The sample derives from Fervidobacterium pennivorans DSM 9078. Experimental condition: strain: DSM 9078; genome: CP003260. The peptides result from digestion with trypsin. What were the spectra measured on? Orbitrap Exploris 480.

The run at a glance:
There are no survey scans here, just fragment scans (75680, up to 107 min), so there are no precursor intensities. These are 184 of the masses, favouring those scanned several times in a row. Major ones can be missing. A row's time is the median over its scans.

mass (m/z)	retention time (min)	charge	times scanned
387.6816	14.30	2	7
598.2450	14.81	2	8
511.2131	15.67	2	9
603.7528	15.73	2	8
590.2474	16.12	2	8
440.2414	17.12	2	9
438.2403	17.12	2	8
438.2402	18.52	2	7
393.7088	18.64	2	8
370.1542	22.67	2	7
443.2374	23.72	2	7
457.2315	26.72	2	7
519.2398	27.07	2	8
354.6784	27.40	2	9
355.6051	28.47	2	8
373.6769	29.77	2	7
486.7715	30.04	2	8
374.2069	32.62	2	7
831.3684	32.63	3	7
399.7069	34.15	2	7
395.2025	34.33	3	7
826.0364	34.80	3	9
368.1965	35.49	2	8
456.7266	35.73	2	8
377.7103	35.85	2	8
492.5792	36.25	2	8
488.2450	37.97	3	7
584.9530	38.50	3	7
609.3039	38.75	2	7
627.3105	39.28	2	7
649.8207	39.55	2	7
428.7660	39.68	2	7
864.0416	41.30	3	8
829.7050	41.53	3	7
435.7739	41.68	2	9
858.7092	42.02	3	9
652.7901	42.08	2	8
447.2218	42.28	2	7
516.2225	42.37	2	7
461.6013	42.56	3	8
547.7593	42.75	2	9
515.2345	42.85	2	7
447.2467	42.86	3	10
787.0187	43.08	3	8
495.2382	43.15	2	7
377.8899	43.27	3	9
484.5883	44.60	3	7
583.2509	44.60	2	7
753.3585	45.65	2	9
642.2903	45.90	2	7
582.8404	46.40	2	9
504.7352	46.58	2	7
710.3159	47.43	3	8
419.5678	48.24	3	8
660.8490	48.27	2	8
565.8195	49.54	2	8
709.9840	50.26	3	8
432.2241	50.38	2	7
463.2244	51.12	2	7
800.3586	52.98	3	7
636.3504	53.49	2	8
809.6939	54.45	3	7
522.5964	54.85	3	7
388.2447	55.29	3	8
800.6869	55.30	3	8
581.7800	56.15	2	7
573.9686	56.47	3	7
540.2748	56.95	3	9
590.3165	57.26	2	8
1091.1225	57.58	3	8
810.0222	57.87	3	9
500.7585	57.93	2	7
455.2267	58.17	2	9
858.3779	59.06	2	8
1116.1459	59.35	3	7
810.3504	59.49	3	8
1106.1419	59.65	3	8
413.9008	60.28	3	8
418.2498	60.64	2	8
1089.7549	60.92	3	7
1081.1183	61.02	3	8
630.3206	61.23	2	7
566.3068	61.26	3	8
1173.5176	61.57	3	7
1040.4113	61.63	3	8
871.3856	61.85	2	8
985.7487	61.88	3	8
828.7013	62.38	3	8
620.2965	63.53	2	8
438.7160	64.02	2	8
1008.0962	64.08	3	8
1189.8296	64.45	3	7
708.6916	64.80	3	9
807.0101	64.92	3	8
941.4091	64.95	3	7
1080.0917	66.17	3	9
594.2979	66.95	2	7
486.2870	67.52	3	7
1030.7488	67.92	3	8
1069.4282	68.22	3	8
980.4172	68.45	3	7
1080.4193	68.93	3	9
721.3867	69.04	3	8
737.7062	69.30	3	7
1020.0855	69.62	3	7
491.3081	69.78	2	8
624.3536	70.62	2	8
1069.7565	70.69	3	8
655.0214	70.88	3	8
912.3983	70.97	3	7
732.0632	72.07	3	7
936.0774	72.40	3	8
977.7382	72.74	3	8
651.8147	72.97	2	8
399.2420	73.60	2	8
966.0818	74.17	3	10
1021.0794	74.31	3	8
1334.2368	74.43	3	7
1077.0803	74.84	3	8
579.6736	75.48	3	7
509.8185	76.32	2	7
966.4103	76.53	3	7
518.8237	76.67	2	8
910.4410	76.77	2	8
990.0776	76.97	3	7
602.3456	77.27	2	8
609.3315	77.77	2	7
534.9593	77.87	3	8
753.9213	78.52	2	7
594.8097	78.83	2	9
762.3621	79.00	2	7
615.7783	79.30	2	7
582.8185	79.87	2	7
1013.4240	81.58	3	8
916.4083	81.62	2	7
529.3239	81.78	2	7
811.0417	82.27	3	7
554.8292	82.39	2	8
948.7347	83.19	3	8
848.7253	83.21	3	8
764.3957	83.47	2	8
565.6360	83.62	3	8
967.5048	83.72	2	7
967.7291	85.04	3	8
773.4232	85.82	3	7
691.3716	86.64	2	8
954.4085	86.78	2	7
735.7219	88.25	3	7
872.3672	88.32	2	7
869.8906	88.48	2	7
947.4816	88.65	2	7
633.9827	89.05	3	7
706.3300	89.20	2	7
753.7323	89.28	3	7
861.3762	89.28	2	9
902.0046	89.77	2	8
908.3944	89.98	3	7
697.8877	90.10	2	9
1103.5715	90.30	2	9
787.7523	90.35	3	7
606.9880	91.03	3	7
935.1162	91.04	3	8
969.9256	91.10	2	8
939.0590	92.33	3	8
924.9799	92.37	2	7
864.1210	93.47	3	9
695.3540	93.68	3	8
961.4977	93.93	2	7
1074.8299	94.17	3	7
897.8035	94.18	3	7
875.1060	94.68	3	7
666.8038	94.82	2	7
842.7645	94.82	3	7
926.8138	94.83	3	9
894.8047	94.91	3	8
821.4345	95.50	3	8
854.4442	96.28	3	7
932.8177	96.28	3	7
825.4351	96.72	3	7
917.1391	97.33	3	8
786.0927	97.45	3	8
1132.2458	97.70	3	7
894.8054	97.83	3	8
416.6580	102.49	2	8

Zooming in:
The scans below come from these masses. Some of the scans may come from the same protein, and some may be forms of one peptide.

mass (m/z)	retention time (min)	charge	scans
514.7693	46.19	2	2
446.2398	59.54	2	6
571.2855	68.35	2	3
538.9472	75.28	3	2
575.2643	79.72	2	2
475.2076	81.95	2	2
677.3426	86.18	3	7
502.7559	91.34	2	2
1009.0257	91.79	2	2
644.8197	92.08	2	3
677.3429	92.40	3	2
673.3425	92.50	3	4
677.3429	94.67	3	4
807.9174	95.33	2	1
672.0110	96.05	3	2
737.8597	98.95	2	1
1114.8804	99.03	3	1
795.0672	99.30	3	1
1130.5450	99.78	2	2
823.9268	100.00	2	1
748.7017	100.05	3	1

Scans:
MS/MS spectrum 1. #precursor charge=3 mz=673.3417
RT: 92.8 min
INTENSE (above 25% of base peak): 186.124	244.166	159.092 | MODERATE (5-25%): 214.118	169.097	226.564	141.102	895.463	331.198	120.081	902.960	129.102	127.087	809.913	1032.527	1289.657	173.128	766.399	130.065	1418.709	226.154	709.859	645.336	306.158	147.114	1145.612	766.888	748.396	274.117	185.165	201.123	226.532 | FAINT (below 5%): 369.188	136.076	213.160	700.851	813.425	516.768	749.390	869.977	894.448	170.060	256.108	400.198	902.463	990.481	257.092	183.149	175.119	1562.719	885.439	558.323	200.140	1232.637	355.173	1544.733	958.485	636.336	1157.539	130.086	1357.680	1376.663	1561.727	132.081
Peak annotations:
y1	147.114
y2	244.166
y3	331.198
y5	558.323
y6	748.396
y7	895.463
y8	1032.527
y8^2+	516.768
y9	1145.612
y10	1232.637
y11	1289.657
y11^2+	645.336
y12	1418.709
y12^2+	709.859
y13^2+	766.399
y14^2+	809.913
y15^2+	902.960
b2	214.118
b3	400.198
y1-18	129.102
y1-17	130.086
y2-18	226.154
y11-18^2+	636.336
y12-18^2+	700.851
y15-17^2+	894.448
a2	186.124
SI-28 internal	173.128
SI internal	201.123
WS-18 internal	256.108
WS internal	274.117
imm. F	120.081
imm. W	159.092
Top candidate: NVWSIEGSLHFW[Trp->Kynurenin]NLSPK (90%)
From: ABC-type dipeptide transport system, periplasmic component (Ferpe_1837, H9UEE5)

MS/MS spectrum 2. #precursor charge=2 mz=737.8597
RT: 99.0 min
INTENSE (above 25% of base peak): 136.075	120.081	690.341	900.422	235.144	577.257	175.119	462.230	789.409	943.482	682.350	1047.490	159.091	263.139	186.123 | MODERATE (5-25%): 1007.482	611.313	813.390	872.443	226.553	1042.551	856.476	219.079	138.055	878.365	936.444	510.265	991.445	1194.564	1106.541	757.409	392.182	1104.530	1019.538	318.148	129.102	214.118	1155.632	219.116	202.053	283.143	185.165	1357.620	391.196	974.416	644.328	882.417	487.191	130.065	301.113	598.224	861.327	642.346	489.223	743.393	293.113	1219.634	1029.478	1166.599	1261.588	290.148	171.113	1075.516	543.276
Peak annotations: no assignments
Top candidate: unknown

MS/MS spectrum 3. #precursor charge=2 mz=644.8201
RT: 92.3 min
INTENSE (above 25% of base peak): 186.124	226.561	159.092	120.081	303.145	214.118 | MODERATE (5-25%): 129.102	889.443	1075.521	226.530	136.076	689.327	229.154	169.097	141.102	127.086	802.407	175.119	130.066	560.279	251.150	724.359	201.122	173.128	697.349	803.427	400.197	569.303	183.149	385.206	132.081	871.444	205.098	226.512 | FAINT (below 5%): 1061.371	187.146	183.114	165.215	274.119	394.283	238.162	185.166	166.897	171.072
Against scan 1, the neutral mass is about 729.38 Da lighter. The peaks in common include scan 1's b2 and b3. Shifted by that mass: scan 1's y8 to 303.145 (y2 here), y11 to 560.279 (y5 here), y12 to 689.327 (y6 here).
Peak annotations:
y2	303.145
y5	560.279
y6	689.327
y7	802.407
y8	889.443
y9	1075.521
b2	214.118
b3	400.197
a2	186.124
SI-28 internal	173.128
SI-18 internal	183.114
SI internal	201.122
LH internal	251.150
WS internal	274.119
imm. F	120.081
imm. W	159.092
Top candidate: NVWSIEGSLHF (99%)
From: ABC-type dipeptide transport system, periplasmic component (Ferpe_1837, H9UEE5)

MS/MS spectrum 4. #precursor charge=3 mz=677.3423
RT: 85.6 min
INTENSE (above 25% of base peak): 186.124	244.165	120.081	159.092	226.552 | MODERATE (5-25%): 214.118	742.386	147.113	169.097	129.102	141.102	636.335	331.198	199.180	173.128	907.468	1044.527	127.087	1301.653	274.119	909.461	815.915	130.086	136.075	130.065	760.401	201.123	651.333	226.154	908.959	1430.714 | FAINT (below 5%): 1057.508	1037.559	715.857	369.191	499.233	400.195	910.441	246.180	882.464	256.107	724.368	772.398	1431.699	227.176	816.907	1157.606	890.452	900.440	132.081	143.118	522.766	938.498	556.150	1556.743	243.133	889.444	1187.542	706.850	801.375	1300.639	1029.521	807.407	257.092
Compared with scan 1, the neutral mass is about 12.00 Da heavier. Shared peaks include that scan's b2, b3, y1, y2 and y3. Shifted by that mass, divided by the ion's charge: scan 1's y6 to 760.401, y7 to 907.468, y8 to 1044.527, y8^2+ to 522.766, y9 to 1157.606.
Peak annotations:
y1	147.113
y2	244.165
y3	331.198
y6	760.401
y7	907.468
y8	1044.527
y8^2+	522.766
y9	1157.606
y11	1301.653
y11^2+	651.333
y12	1430.714
y12^2+	715.857
y13^2+	772.398
y14^2+	815.915
y15^2+	908.959
b2	214.118
b3	400.195
y1-18	129.102
y1-17	130.086
y2-18	226.154
y6-18	742.386
y12-18^2+	706.850
y14-17^2+	807.407
y15-17^2+	900.440
a2	186.124
SI-28 internal	173.128
SI internal	201.123
IE internal	243.133
WS-18 internal	256.107
WS internal	274.119
imm. F	120.081
imm. W	159.092
y15^2+ iso1	909.461
Top candidate: NVWSIEGSLHFW[Oxidation]NLSPK (70%)
From: ABC-type dipeptide transport system, periplasmic component (Ferpe_1837, H9UEE5), if the peptide is right

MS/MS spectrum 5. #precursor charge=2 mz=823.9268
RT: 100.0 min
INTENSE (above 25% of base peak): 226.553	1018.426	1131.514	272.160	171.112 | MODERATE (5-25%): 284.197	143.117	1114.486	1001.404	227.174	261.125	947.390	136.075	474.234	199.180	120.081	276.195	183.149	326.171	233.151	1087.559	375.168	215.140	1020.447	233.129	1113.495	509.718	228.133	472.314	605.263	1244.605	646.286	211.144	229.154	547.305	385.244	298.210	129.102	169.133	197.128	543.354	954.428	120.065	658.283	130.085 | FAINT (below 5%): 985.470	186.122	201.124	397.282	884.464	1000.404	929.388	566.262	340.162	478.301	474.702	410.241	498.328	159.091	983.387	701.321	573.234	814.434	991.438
Peak annotations:
y1	120.065
y2	233.151
b2	261.125
b3	375.168
b4	474.234
b6	646.286
b8	947.390
b9	1018.426
b10	1131.514
b11	1244.605
y2-18	215.140
y3-18	272.160
y4-18	385.244
y5-18	498.328
b2-64	197.128
b4-64	410.241
b8-18	929.388
b9-64	954.428
b9-18	1000.404
b9-17	1001.404
b10-18	1113.495
b10-17	1114.486
a2	233.129
IIG internal	284.197
AII internal	298.210
IIIG internal	397.282
imm. W	159.091
Top candidate: M[Oxidation]LNVGDWDAIIIGLT (99%)
From: ABC-type dipeptide transport system, periplasmic component (Ferpe_1837, H9UEE5)

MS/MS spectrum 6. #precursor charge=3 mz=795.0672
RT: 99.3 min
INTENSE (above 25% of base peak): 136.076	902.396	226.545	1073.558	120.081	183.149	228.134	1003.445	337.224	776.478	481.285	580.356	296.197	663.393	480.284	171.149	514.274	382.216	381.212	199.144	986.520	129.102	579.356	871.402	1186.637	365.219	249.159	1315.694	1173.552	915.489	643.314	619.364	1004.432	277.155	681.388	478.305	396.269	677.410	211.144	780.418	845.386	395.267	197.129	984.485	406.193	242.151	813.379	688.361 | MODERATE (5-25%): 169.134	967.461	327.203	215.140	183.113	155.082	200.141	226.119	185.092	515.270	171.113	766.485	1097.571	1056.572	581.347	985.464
Peak annotations:
y5	514.274
y6	643.314
y8	845.386
y9	902.396
y10	1003.445
y12	1173.552
b2	228.134
b3	327.203
b8	871.402
b9	984.485
b10	1097.571
b9-17	967.461
a2	200.141
Top candidate: LNVGDWDAIIIGLTGSDEPQGGR (99%)
From: ABC-type dipeptide transport system, periplasmic component (Ferpe_1837, H9UEE5)

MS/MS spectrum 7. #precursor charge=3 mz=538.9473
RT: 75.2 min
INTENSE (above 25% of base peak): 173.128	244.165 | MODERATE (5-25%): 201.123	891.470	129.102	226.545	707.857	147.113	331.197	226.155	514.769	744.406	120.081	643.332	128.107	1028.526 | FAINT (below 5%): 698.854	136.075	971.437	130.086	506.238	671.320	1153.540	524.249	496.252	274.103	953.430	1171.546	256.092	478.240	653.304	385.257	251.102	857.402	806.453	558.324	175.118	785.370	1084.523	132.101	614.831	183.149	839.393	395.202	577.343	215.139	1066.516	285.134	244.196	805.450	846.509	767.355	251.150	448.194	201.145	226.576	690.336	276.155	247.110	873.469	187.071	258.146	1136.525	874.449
Relative to scan 1, this peptide measures about 403.18 Da lighter. The peaks in common include scan 1's y1, y2, y3 and y5.
Peak annotations:
y1	147.113
y2	244.165
y3	331.197
y5	558.324
y6	744.406
y7	891.470
y8	1028.526
y8^2+	514.769
y10^2+	614.831
y11^2+	643.332
y12^2+	707.857
b2	201.123
b10	1171.546
y1-18	129.102
y1-17	130.086
y2-18	226.155
y7-18	873.469
y7-17	874.449
y12-18^2+	698.854
b10-18	1153.540
a2	173.128
EG internal	187.071
LH internal	251.150
EGS-18 internal	256.092
GSL internal	258.146
EGS internal	274.103
HF internal	285.134
GSLH internal	395.202
FWN internal	448.194
imm. F	120.081
Top candidate: SIEGSLHFWNLSPK (99%)
From: ABC-type dipeptide transport system, periplasmic component (Ferpe_1837, H9UEE5)

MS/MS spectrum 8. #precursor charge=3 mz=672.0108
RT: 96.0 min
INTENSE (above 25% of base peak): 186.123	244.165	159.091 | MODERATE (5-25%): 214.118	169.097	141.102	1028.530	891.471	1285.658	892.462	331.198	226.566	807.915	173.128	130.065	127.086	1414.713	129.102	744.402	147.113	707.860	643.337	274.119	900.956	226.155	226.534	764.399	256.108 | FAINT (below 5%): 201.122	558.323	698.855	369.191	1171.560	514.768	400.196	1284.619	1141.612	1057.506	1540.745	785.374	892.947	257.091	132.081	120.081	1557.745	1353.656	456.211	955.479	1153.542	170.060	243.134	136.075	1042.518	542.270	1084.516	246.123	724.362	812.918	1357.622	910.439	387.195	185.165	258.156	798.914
Against scan 1, the neutral mass is about 3.99 Da lighter. The peaks in common include that scan's b2, b3, y1, y2, y3 and y5. Moved by the same mass, divided by the ion's charge: scan 1's y6 to 744.402, y7 to 891.471, y8 to 1028.530, y8^2+ to 514.768, y9 to 1141.612.
Peak annotations:
y1	147.113
y2	244.165
y3	331.198
y5	558.323
y6	744.402
y7	891.471
y8	1028.530
y8^2+	514.768
y9	1141.612
y11	1285.658
y11^2+	643.337
y12	1414.713
y12^2+	707.860
y13^2+	764.399
y14^2+	807.915
y15^2+	900.956
b2	214.118
b3	400.196
y1-18	129.102
y2-18	226.155
y12-18^2+	698.855
y14-18^2+	798.914
a2	186.123
SI-28 internal	173.128
SI internal	201.122
IE internal	243.134
WS-28 internal	246.123
WS-18 internal	256.108
WS internal	274.119
imm. F	120.081
imm. W	159.091
Top candidate: NVWSIEGSLHFWNLSPK (99%)
From: ABC-type dipeptide transport system, periplasmic component (Ferpe_1837, H9UEE5)

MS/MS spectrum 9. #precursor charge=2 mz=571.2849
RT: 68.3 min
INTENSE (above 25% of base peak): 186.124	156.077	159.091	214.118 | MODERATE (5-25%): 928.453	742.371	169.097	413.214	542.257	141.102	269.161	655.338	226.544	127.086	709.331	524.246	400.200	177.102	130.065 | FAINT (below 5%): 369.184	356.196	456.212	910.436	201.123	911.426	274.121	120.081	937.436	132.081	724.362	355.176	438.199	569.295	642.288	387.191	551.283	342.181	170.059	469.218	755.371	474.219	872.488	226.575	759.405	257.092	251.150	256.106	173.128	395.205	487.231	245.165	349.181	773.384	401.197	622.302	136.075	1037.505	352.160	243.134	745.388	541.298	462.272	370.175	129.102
Relative to scan 3, this peptide measures about 147.07 Da lighter. Shared peaks include that scan's b2 and b3. Shifted by that mass: scan 3's y2 to 156.077 (y1 here), y5 to 413.214 (y4 here), y6 to 542.257 (y5 here), y7 to 655.338 (y6 here), y8 to 742.371 (y7 here).
Peak annotations:
y1	156.077
y2	269.161
y3	356.196
y4	413.214
y5	542.257
y6	655.338
y7	742.371
y8	928.453
b2	214.118
b3	400.200
b4	487.231
y2-18	251.150
y4-18	395.205
y5-18	524.246
y7-18	724.362
y8-18	910.436
b4-18	469.218
a2	186.124
SI-28 internal	173.128
SI internal	201.123
IE internal	243.134
imm. W	159.091
Top candidate: NVWSIEGSLH (99%)
From: ABC-type dipeptide transport system, periplasmic component (Ferpe_1837, H9UEE5)

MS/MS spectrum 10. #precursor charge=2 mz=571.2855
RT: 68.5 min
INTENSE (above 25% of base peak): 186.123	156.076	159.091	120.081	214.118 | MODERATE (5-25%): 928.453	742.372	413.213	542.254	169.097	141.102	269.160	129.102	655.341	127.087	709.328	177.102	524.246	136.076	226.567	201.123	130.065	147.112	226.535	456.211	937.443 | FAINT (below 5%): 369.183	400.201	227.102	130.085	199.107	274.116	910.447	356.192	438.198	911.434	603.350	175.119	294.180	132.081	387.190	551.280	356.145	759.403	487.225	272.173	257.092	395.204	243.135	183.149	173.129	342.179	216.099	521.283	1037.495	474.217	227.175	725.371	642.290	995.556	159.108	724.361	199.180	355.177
The same precursor as scan 9 and at about the same time. Recurring here: that scan's y1, y2, y3, y4, y5, y6, y7 and y8.
Peak annotations:
y1	156.076
y2	269.160
y3	356.192
y4	413.213
y5	542.254
y6	655.341
y7	742.372
y8	928.453
b2	214.118
b3	400.201
b4	487.225
y4-18	395.204
y5-18	524.246
y7-18	724.361
y8-18	910.447
a2	186.123
SI-28 internal	173.129
SI internal	201.123
IE internal	243.135
WS internal	274.116
imm. W	159.091
Top candidate: NVWSIEGSLH (99%)
From: ABC-type dipeptide transport system, periplasmic component (Ferpe_1837, H9UEE5)

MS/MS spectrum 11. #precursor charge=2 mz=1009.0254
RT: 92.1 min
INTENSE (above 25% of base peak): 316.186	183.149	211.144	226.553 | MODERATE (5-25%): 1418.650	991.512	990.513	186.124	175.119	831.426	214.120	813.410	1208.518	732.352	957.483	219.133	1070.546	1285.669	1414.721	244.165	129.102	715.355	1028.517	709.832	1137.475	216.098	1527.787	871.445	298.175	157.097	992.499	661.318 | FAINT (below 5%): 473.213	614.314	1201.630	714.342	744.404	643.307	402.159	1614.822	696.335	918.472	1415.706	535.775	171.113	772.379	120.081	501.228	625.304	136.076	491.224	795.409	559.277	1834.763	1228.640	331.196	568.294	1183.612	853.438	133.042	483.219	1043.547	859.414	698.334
Peak annotations:
y2	244.165
y3	331.196
y6	744.404
y8	1028.517
y10	1228.640
y11	1285.669
y12	1414.721
y13	1527.787
y14	1614.822
b2	214.120
y1-18	129.102
a2	186.124
imm. F	120.081
Top candidate: NVWSIEGSLHFWNLSPK via the M+3 peak (85%)
From: ABC-type dipeptide transport system, periplasmic component (Ferpe_1837, H9UEE5)

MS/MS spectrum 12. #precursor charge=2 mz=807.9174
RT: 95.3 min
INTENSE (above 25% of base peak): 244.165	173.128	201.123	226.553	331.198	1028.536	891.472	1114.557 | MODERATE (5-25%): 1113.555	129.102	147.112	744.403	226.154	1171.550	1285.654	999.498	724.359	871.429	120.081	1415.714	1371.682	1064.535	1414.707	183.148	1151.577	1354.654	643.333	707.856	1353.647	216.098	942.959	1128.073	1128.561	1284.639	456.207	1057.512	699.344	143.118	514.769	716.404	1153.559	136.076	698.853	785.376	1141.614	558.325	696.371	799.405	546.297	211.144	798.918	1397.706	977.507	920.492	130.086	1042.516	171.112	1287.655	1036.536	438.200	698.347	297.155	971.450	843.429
The same neutral mass as scan 7, in a different charge state, but 20 min later. Shared peaks include that scan's y3, y5, y6, y7, y8, y8^2+, y11^2+ and y12^2+.
Peak annotations:
y1	147.112
y2	244.165
y3	331.198
y5	558.325
y6	744.403
y7	891.472
y8	1028.536
y8^2+	514.769
y9	1141.614
y11	1285.654
y11^2+	643.333
y12	1414.707
y12^2+	707.856
b2	201.123
b7	724.359
b8	871.429
b9	1057.512
b10	1171.550
b11	1284.639
b12	1371.682
y1-18	129.102
y1-17	130.086
y2-18	226.154
y12-18^2+	698.853
y12-17^2+	699.344
b5-18	456.207
b12-18	1353.647
b12-17	1354.654
a2	173.128
a7	696.371
parent-18^2+	798.918
parent-17^2+	799.405
imm. F	120.081
y12 iso1	1415.714
Top candidate: SIEGSLHFWNLSPK (99%)
From: ABC-type dipeptide transport system, periplasmic component (Ferpe_1837, H9UEE5)

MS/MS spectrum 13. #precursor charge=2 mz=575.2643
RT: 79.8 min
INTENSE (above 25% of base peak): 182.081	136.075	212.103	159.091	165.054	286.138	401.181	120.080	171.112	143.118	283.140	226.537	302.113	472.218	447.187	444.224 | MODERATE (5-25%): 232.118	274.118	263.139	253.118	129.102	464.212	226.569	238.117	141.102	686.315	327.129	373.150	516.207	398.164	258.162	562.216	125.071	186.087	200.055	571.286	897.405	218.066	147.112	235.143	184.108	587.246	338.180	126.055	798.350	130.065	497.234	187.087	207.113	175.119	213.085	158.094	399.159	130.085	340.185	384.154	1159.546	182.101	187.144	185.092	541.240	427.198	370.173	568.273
Peak annotations:
y1	182.081
y2	253.118
y4	464.212
b2	171.112
b3	286.138
b4	472.218
b5	571.286
b6	686.315
b8	897.405
y4-17	447.187
y5-17	562.216
a2	143.118
a4	444.224
NA-28 internal	158.094
PN-28 internal	184.108
DP-28 internal	185.092
NA internal	186.087
PN internal	212.103
DP internal	213.085
DW-28 internal	274.118
PNA internal	283.140
DW internal	302.113
DPN internal	327.129
ADW internal	373.150
DPNA internal	398.164
DWV internal	401.181
DWVD internal	516.207
imm. Y	136.075
imm. W	159.091
Top candidate: VADWVDPNAY (99%)
From: ABC-type dipeptide transport system, periplasmic component (Ferpe_1837, H9UEE5)

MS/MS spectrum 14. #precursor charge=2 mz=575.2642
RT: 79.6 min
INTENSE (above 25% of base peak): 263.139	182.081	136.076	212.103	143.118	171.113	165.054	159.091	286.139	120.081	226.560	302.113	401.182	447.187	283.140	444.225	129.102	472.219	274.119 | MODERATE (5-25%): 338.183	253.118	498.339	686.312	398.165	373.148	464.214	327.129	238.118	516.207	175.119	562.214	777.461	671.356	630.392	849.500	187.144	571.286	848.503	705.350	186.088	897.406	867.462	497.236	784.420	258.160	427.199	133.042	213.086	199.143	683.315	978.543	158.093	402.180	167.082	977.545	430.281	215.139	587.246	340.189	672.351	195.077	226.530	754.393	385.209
The same precursor as scan 13 and at about the same time. The peaks in common include scan 13's b3, b4, b5, b6, b8, y1, y2 and y4.
Peak annotations:
y1	182.081
y2	253.118
y4	464.214
b2	171.113
b3	286.139
b4	472.219
b5	571.286
b6	686.312
b8	897.406
y4-17	447.187
y5-17	562.214
a2	143.118
a4	444.225
PNA internal	283.140
DPN internal	327.129
ADW internal	373.148
DPNA internal	398.165
DWV internal	401.182
DWVD internal	516.207
imm. Y	136.076
imm. W	159.091
Top candidate: VADWVDPNAY (99%)
From: ABC-type dipeptide transport system, periplasmic component (Ferpe_1837, H9UEE5)

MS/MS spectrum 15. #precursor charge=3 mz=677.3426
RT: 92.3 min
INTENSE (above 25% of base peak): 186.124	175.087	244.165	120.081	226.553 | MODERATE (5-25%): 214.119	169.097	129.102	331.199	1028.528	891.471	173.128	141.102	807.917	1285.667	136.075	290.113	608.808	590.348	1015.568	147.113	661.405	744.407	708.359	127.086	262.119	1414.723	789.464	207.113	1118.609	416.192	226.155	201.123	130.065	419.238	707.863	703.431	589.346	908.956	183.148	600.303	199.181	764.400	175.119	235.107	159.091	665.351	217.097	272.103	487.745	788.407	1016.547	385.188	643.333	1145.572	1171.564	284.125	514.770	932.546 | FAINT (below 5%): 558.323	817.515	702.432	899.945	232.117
Against scan 8, this peptide measures about 16.00 Da heavier. Recurring here: scan 8's y8, y8^2+, y11, y11^2+, y12, y12^2+, y13^2+ and y14^2+. Shifted by that mass, divided by the ion's charge: scan 8's b3 to 416.192, y15^2+ to 908.956.
Peak annotations:
y1	147.113
y2	244.165
y3	331.199
y5	558.323
y6	744.407
y7	891.471
y8	1028.528
y8^2+	514.770
y11	1285.667
y11^2+	643.333
y12	1414.723
y12^2+	707.863
y13^2+	764.400
y14^2+	807.917
y15^2+	908.956
b2	214.119
b3	416.192
y1-18	129.102
y2-18	226.155
y15-18^2+	899.945
a2	186.124
SI-28 internal	173.128
SI internal	201.123
W[Oxidation]S-28 internal	262.119
W[Oxidation]S-18 internal	272.103
W[Oxidation]S internal	290.113
imm. F	120.081
imm. W	159.091
y12^2+ iso1	708.359
Top candidate: NVW[Oxidation]SIEGSLHFWNLSPK (90%)
From: ABC-type dipeptide transport system, periplasmic component (Ferpe_1837, H9UEE5)

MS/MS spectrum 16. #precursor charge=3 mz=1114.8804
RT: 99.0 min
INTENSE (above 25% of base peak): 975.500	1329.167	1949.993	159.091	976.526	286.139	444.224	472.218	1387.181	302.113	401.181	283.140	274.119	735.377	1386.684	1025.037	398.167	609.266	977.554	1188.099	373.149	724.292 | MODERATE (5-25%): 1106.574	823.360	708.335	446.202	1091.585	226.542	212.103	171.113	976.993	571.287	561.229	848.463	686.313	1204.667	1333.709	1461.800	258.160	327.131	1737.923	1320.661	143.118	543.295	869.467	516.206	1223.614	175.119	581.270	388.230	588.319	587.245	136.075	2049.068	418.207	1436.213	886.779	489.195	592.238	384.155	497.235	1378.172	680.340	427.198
Compared with scan 13, the neutral mass is about 2193.11 Da heavier. The peaks in common include scan 13's b2, b3, b4, b5 and b6.
Peak annotations:
y1	175.119
y3	388.230
y6	735.377
y7	848.463
y9	1091.585
y10	1204.667
y11	1333.709
y12	1461.800
y14	1737.923
y14^2+	869.467
y16	1949.993
y16^2+	975.500
y17	2049.068
y17^2+	1025.037
y18^2+	1106.574
y19^2+	1188.099
y20^2+	1223.614
y22^2+	1329.167
y23^2+	1386.684
y24^2+	1436.213
b2	171.113
b3	286.139
b4	472.218
b5	571.287
b6	686.313
b23^2+	1378.172
y22-17^2+	1320.661
a2	143.118
a4	444.224
a5	543.295
PN internal	212.103
DW-28 internal	274.119
PNA internal	283.140
DW internal	302.113
DPN internal	327.131
ADW internal	373.149
DPNA internal	398.167
DWV internal	401.181
PNAY internal	446.202
PDFE internal	489.195
DWVD internal	516.206
PNAYY internal	609.266
PNAYYV internal	708.335
imm. Y	136.075
imm. W	159.091
y23^2+ iso1	1387.181
Top candidate: VADWVDPNAYYVPDFEKEIDKIFAENVR (99%)
From: ABC-type dipeptide transport system, periplasmic component (Ferpe_1837, H9UEE5)

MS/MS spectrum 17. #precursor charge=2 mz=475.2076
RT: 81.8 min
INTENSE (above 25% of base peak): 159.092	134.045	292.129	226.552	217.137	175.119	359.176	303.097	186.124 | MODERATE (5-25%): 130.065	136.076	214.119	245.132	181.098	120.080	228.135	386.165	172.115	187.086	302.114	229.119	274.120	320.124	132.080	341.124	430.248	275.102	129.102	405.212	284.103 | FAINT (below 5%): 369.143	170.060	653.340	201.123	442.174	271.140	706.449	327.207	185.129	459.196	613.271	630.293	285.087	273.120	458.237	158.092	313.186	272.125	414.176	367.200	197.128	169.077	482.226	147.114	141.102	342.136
Peak annotations:
y1	134.045
y2	320.124
b2	245.132
b3	359.176
b6	630.293
y2-18	302.114
b6-17	613.271
a2	217.137
NVG internal	271.140
VGD internal	272.125
NVGD internal	386.165
imm. W	159.092
Top candidate: MLNVGDWD (98%)
From: ABC-type dipeptide transport system, periplasmic component (Ferpe_1837, H9UEE5)

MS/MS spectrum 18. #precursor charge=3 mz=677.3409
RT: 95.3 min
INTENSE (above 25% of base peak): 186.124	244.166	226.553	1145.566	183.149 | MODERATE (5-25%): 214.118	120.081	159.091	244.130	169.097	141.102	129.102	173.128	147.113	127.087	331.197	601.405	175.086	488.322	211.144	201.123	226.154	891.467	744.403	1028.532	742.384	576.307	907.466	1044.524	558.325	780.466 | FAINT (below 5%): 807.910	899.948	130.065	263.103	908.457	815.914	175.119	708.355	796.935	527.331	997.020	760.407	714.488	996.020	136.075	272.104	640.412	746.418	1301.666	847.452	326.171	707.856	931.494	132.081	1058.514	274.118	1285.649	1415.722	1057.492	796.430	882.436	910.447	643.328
Peak annotations: no assignments
Top candidate: unknown

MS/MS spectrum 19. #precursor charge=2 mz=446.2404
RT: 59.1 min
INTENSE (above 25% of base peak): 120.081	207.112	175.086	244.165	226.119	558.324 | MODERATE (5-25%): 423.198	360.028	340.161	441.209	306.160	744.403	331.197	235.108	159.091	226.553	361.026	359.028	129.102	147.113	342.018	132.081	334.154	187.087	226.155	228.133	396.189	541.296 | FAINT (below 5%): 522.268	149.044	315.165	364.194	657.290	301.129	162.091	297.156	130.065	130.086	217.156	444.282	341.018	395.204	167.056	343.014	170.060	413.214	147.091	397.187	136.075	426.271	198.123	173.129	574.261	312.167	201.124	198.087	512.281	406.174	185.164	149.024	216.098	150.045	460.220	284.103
Against scan 7, the neutral mass is about 723.35 Da lighter. Recurring here: scan 7's y1, y2, y3, y5 and y6.
Peak annotations:
y1	147.113
y2	244.165
y3	331.197
y4	444.282
y5	558.324
y6	744.403
b2	334.154
y1-18	129.102
y1-17	130.086
y2-18	226.155
y4-18	426.271
y5-17	541.296
y6-17^2+	364.194
a2	306.160
NLS-18 internal	297.156
NLS internal	315.165
imm. F	120.081
imm. W	159.091
Top candidate: FWNLSPK (99%)
From: ABC-type dipeptide transport system, periplasmic component (Ferpe_1837, H9UEE5)

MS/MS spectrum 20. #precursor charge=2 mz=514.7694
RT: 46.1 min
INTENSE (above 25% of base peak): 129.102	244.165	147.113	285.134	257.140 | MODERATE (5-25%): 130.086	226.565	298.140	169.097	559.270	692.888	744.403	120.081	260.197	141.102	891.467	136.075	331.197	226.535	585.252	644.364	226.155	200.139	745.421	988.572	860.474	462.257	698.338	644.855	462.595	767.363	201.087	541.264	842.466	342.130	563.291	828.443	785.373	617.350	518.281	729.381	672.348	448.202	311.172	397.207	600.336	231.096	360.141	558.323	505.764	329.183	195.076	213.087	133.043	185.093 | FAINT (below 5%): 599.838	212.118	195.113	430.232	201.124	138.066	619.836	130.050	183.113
Compared with scan 19, the neutral mass is about 137.06 Da heavier. Recurring here: scan 19's y1, y2, y3, y5 and y6.
Peak annotations:
y1	147.113
y2	244.165
y3	331.197
y5	558.323
y6	744.403
y7	891.467
b2	285.134
b4	585.252
b5	698.338
b6	785.373
y1-18	129.102
y1-17	130.086
y2-18	226.155
b6-18	767.363
a2	257.140
parent-18^2+	505.764
imm. F	120.081
Top candidate: HFWNLSPK (99%)
From: ABC-type dipeptide transport system, periplasmic component (Ferpe_1837, H9UEE5)

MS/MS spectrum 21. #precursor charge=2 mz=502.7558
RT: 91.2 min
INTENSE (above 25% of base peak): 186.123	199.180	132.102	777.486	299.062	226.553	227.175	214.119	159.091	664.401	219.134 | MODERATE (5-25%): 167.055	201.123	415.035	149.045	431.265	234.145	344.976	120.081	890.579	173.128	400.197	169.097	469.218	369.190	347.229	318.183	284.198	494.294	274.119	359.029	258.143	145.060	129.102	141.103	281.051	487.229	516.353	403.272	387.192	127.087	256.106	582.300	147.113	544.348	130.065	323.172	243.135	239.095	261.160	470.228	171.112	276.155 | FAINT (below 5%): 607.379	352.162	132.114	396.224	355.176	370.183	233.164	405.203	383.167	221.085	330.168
Against scan 9, this peptide measures about 137.06 Da lighter. Shared peaks include that scan's b2, b3 and b4. Moved by the same mass: scan 9's y2 to 132.102 (y1 here), y3 to 219.134 (y2 here), y4 to 276.155 (y3 here).
Peak annotations:
y1	132.102
y2	219.134
y3	276.155
b2	214.119
b3	400.197
b4	487.229
y2-18	201.123
y3-18	258.143
b3-17	383.167
b4-18	469.218
b5-18	582.300
a2	186.123
SIE internal	330.168
imm. W	159.091
Top candidate: NVWSIEGSL (99%)
From: ABC-type dipeptide transport system, periplasmic component (Ferpe_1837, H9UEE5)

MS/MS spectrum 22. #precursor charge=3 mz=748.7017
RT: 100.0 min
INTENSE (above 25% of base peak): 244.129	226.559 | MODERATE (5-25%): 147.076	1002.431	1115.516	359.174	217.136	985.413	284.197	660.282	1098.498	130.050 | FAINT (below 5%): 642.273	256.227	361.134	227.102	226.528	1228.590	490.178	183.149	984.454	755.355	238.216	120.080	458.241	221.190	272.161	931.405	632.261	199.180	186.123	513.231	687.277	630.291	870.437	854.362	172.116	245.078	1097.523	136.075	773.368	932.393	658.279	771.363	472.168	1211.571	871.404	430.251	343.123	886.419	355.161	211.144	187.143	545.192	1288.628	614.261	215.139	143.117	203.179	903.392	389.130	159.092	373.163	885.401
Peak annotations:
y1	147.076
y2	244.129
b3	359.174
b4	458.241
b6	630.291
b8	931.405
b9	1002.431
b10	1115.516
b11	1228.590
y1-17	130.050
y2-17	227.102
y3-18	355.161
y9-18	885.401
b9-17	985.413
b10-17	1098.498
b11-17	1211.571
a2	217.136
LT-28 internal	187.143
LT internal	215.139
DE internal	245.078
GLT internal	272.161
IIG internal	284.197
TGSD internal	361.134
GSDE internal	389.130
imm. W	159.092
Top candidate: MLNVGDWDAIIIGLTGSDEPQ (99%)
From: ABC-type dipeptide transport system, periplasmic component (Ferpe_1837, H9UEE5)

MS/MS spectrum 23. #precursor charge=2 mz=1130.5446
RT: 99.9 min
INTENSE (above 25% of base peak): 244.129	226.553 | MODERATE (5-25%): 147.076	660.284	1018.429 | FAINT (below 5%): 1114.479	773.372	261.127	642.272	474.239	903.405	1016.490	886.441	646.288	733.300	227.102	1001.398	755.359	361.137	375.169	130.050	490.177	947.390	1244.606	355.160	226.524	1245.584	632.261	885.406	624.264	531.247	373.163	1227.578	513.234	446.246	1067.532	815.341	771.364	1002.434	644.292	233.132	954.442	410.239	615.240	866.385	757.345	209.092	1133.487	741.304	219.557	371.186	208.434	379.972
Relative to scan 22, the neutral mass is about 15.99 Da heavier. The peaks in common include that scan's y1 and y2. Moved by the same mass: scan 22's b3 to 375.169, b4 to 474.239, b6 to 646.288, b8 to 947.390, b9 to 1018.429.
Peak annotations:
y1	147.076
y2	244.129
y7	733.300
y9	903.405
y10	1016.490
b2	261.127
b3	375.169
b4	474.239
b6	646.288
b8	947.390
b9	1018.429
b11	1244.606
y1-17	130.050
y2-17	227.102
y3-18	355.160
b4-64	410.239
b7-17	815.341
b9-17	1001.398
b10-17	1114.479
b11-17	1227.578
a2	233.132
a4	446.246
TGSD internal	361.137
Top candidate: M[Oxidation]LNVGDWDAIIIGLTGSDEPQ (99%)
From: ABC-type dipeptide transport system, periplasmic component (Ferpe_1837, H9UEE5)

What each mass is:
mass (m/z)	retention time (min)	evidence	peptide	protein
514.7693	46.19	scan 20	HFWNLSPK	ABC-type dipeptide transport system, periplasmic component (H9UEE5)
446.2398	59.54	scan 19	FWNLSPK	ABC-type dipeptide transport system, periplasmic component (H9UEE5)
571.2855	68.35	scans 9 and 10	NVWSIEGSLH	ABC-type dipeptide transport system, periplasmic component (H9UEE5)
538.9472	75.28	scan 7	SIEGSLHFWNLSPK	ABC-type dipeptide transport system, periplasmic component (H9UEE5)
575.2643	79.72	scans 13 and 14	VADWVDPNAY	ABC-type dipeptide transport system, periplasmic component (H9UEE5)
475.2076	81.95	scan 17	MLNVGDWD	ABC-type dipeptide transport system, periplasmic component (H9UEE5)
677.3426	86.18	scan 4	NVWSIEGSLHFW[Oxidation]NLSPK (uncertain)	ABC-type dipeptide transport system, periplasmic component (H9UEE5), if the peptide is right
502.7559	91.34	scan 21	NVWSIEGSL	ABC-type dipeptide transport system, periplasmic component (H9UEE5)
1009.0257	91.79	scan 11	NVWSIEGSLHFWNLSPK via the M+3 peak	ABC-type dipeptide transport system, periplasmic component (H9UEE5)
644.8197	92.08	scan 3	NVWSIEGSLHF	ABC-type dipeptide transport system, periplasmic component (H9UEE5)
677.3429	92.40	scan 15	NVW[Oxidation]SIEGSLHFWNLSPK	ABC-type dipeptide transport system, periplasmic component (H9UEE5)
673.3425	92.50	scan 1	NVWSIEGSLHFW[Trp->Kynurenin]NLSPK	ABC-type dipeptide transport system, periplasmic component (H9UEE5)
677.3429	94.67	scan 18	unlabelled	-
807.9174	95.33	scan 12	SIEGSLHFWNLSPK	ABC-type dipeptide transport system, periplasmic component (H9UEE5)
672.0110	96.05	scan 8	NVWSIEGSLHFWNLSPK	ABC-type dipeptide transport system, periplasmic component (H9UEE5)
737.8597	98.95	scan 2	unlabelled	-
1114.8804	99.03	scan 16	VADWVDPNAYYVPDFEKEIDKIFAENVR	ABC-type dipeptide transport system, periplasmic component (H9UEE5)
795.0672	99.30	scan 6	LNVGDWDAIIIGLTGSDEPQGGR	ABC-type dipeptide transport system, periplasmic component (H9UEE5)
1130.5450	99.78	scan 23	M[Oxidation]LNVGDWDAIIIGLTGSDEPQ	ABC-type dipeptide transport system, periplasmic component (H9UEE5)
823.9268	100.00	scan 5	M[Oxidation]LNVGDWDAIIIGLT	ABC-type dipeptide transport system, periplasmic component (H9UEE5)
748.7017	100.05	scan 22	MLNVGDWDAIIIGLTGSDEPQ	ABC-type dipeptide transport system, periplasmic component (H9UEE5)

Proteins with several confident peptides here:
- Scans 1, 3, 5, 6, 7, 8, 9, 10, 11, 12, 13, 14, 15, 16, 17, 19, 20, 21, 22 and 23: 13 peptides of ABC-type dipeptide transport system, periplasmic component (Ferpe_1837, H9UEE5). These scans cover residues 447-515 of its 577 residues. Scan 4 may belong here too.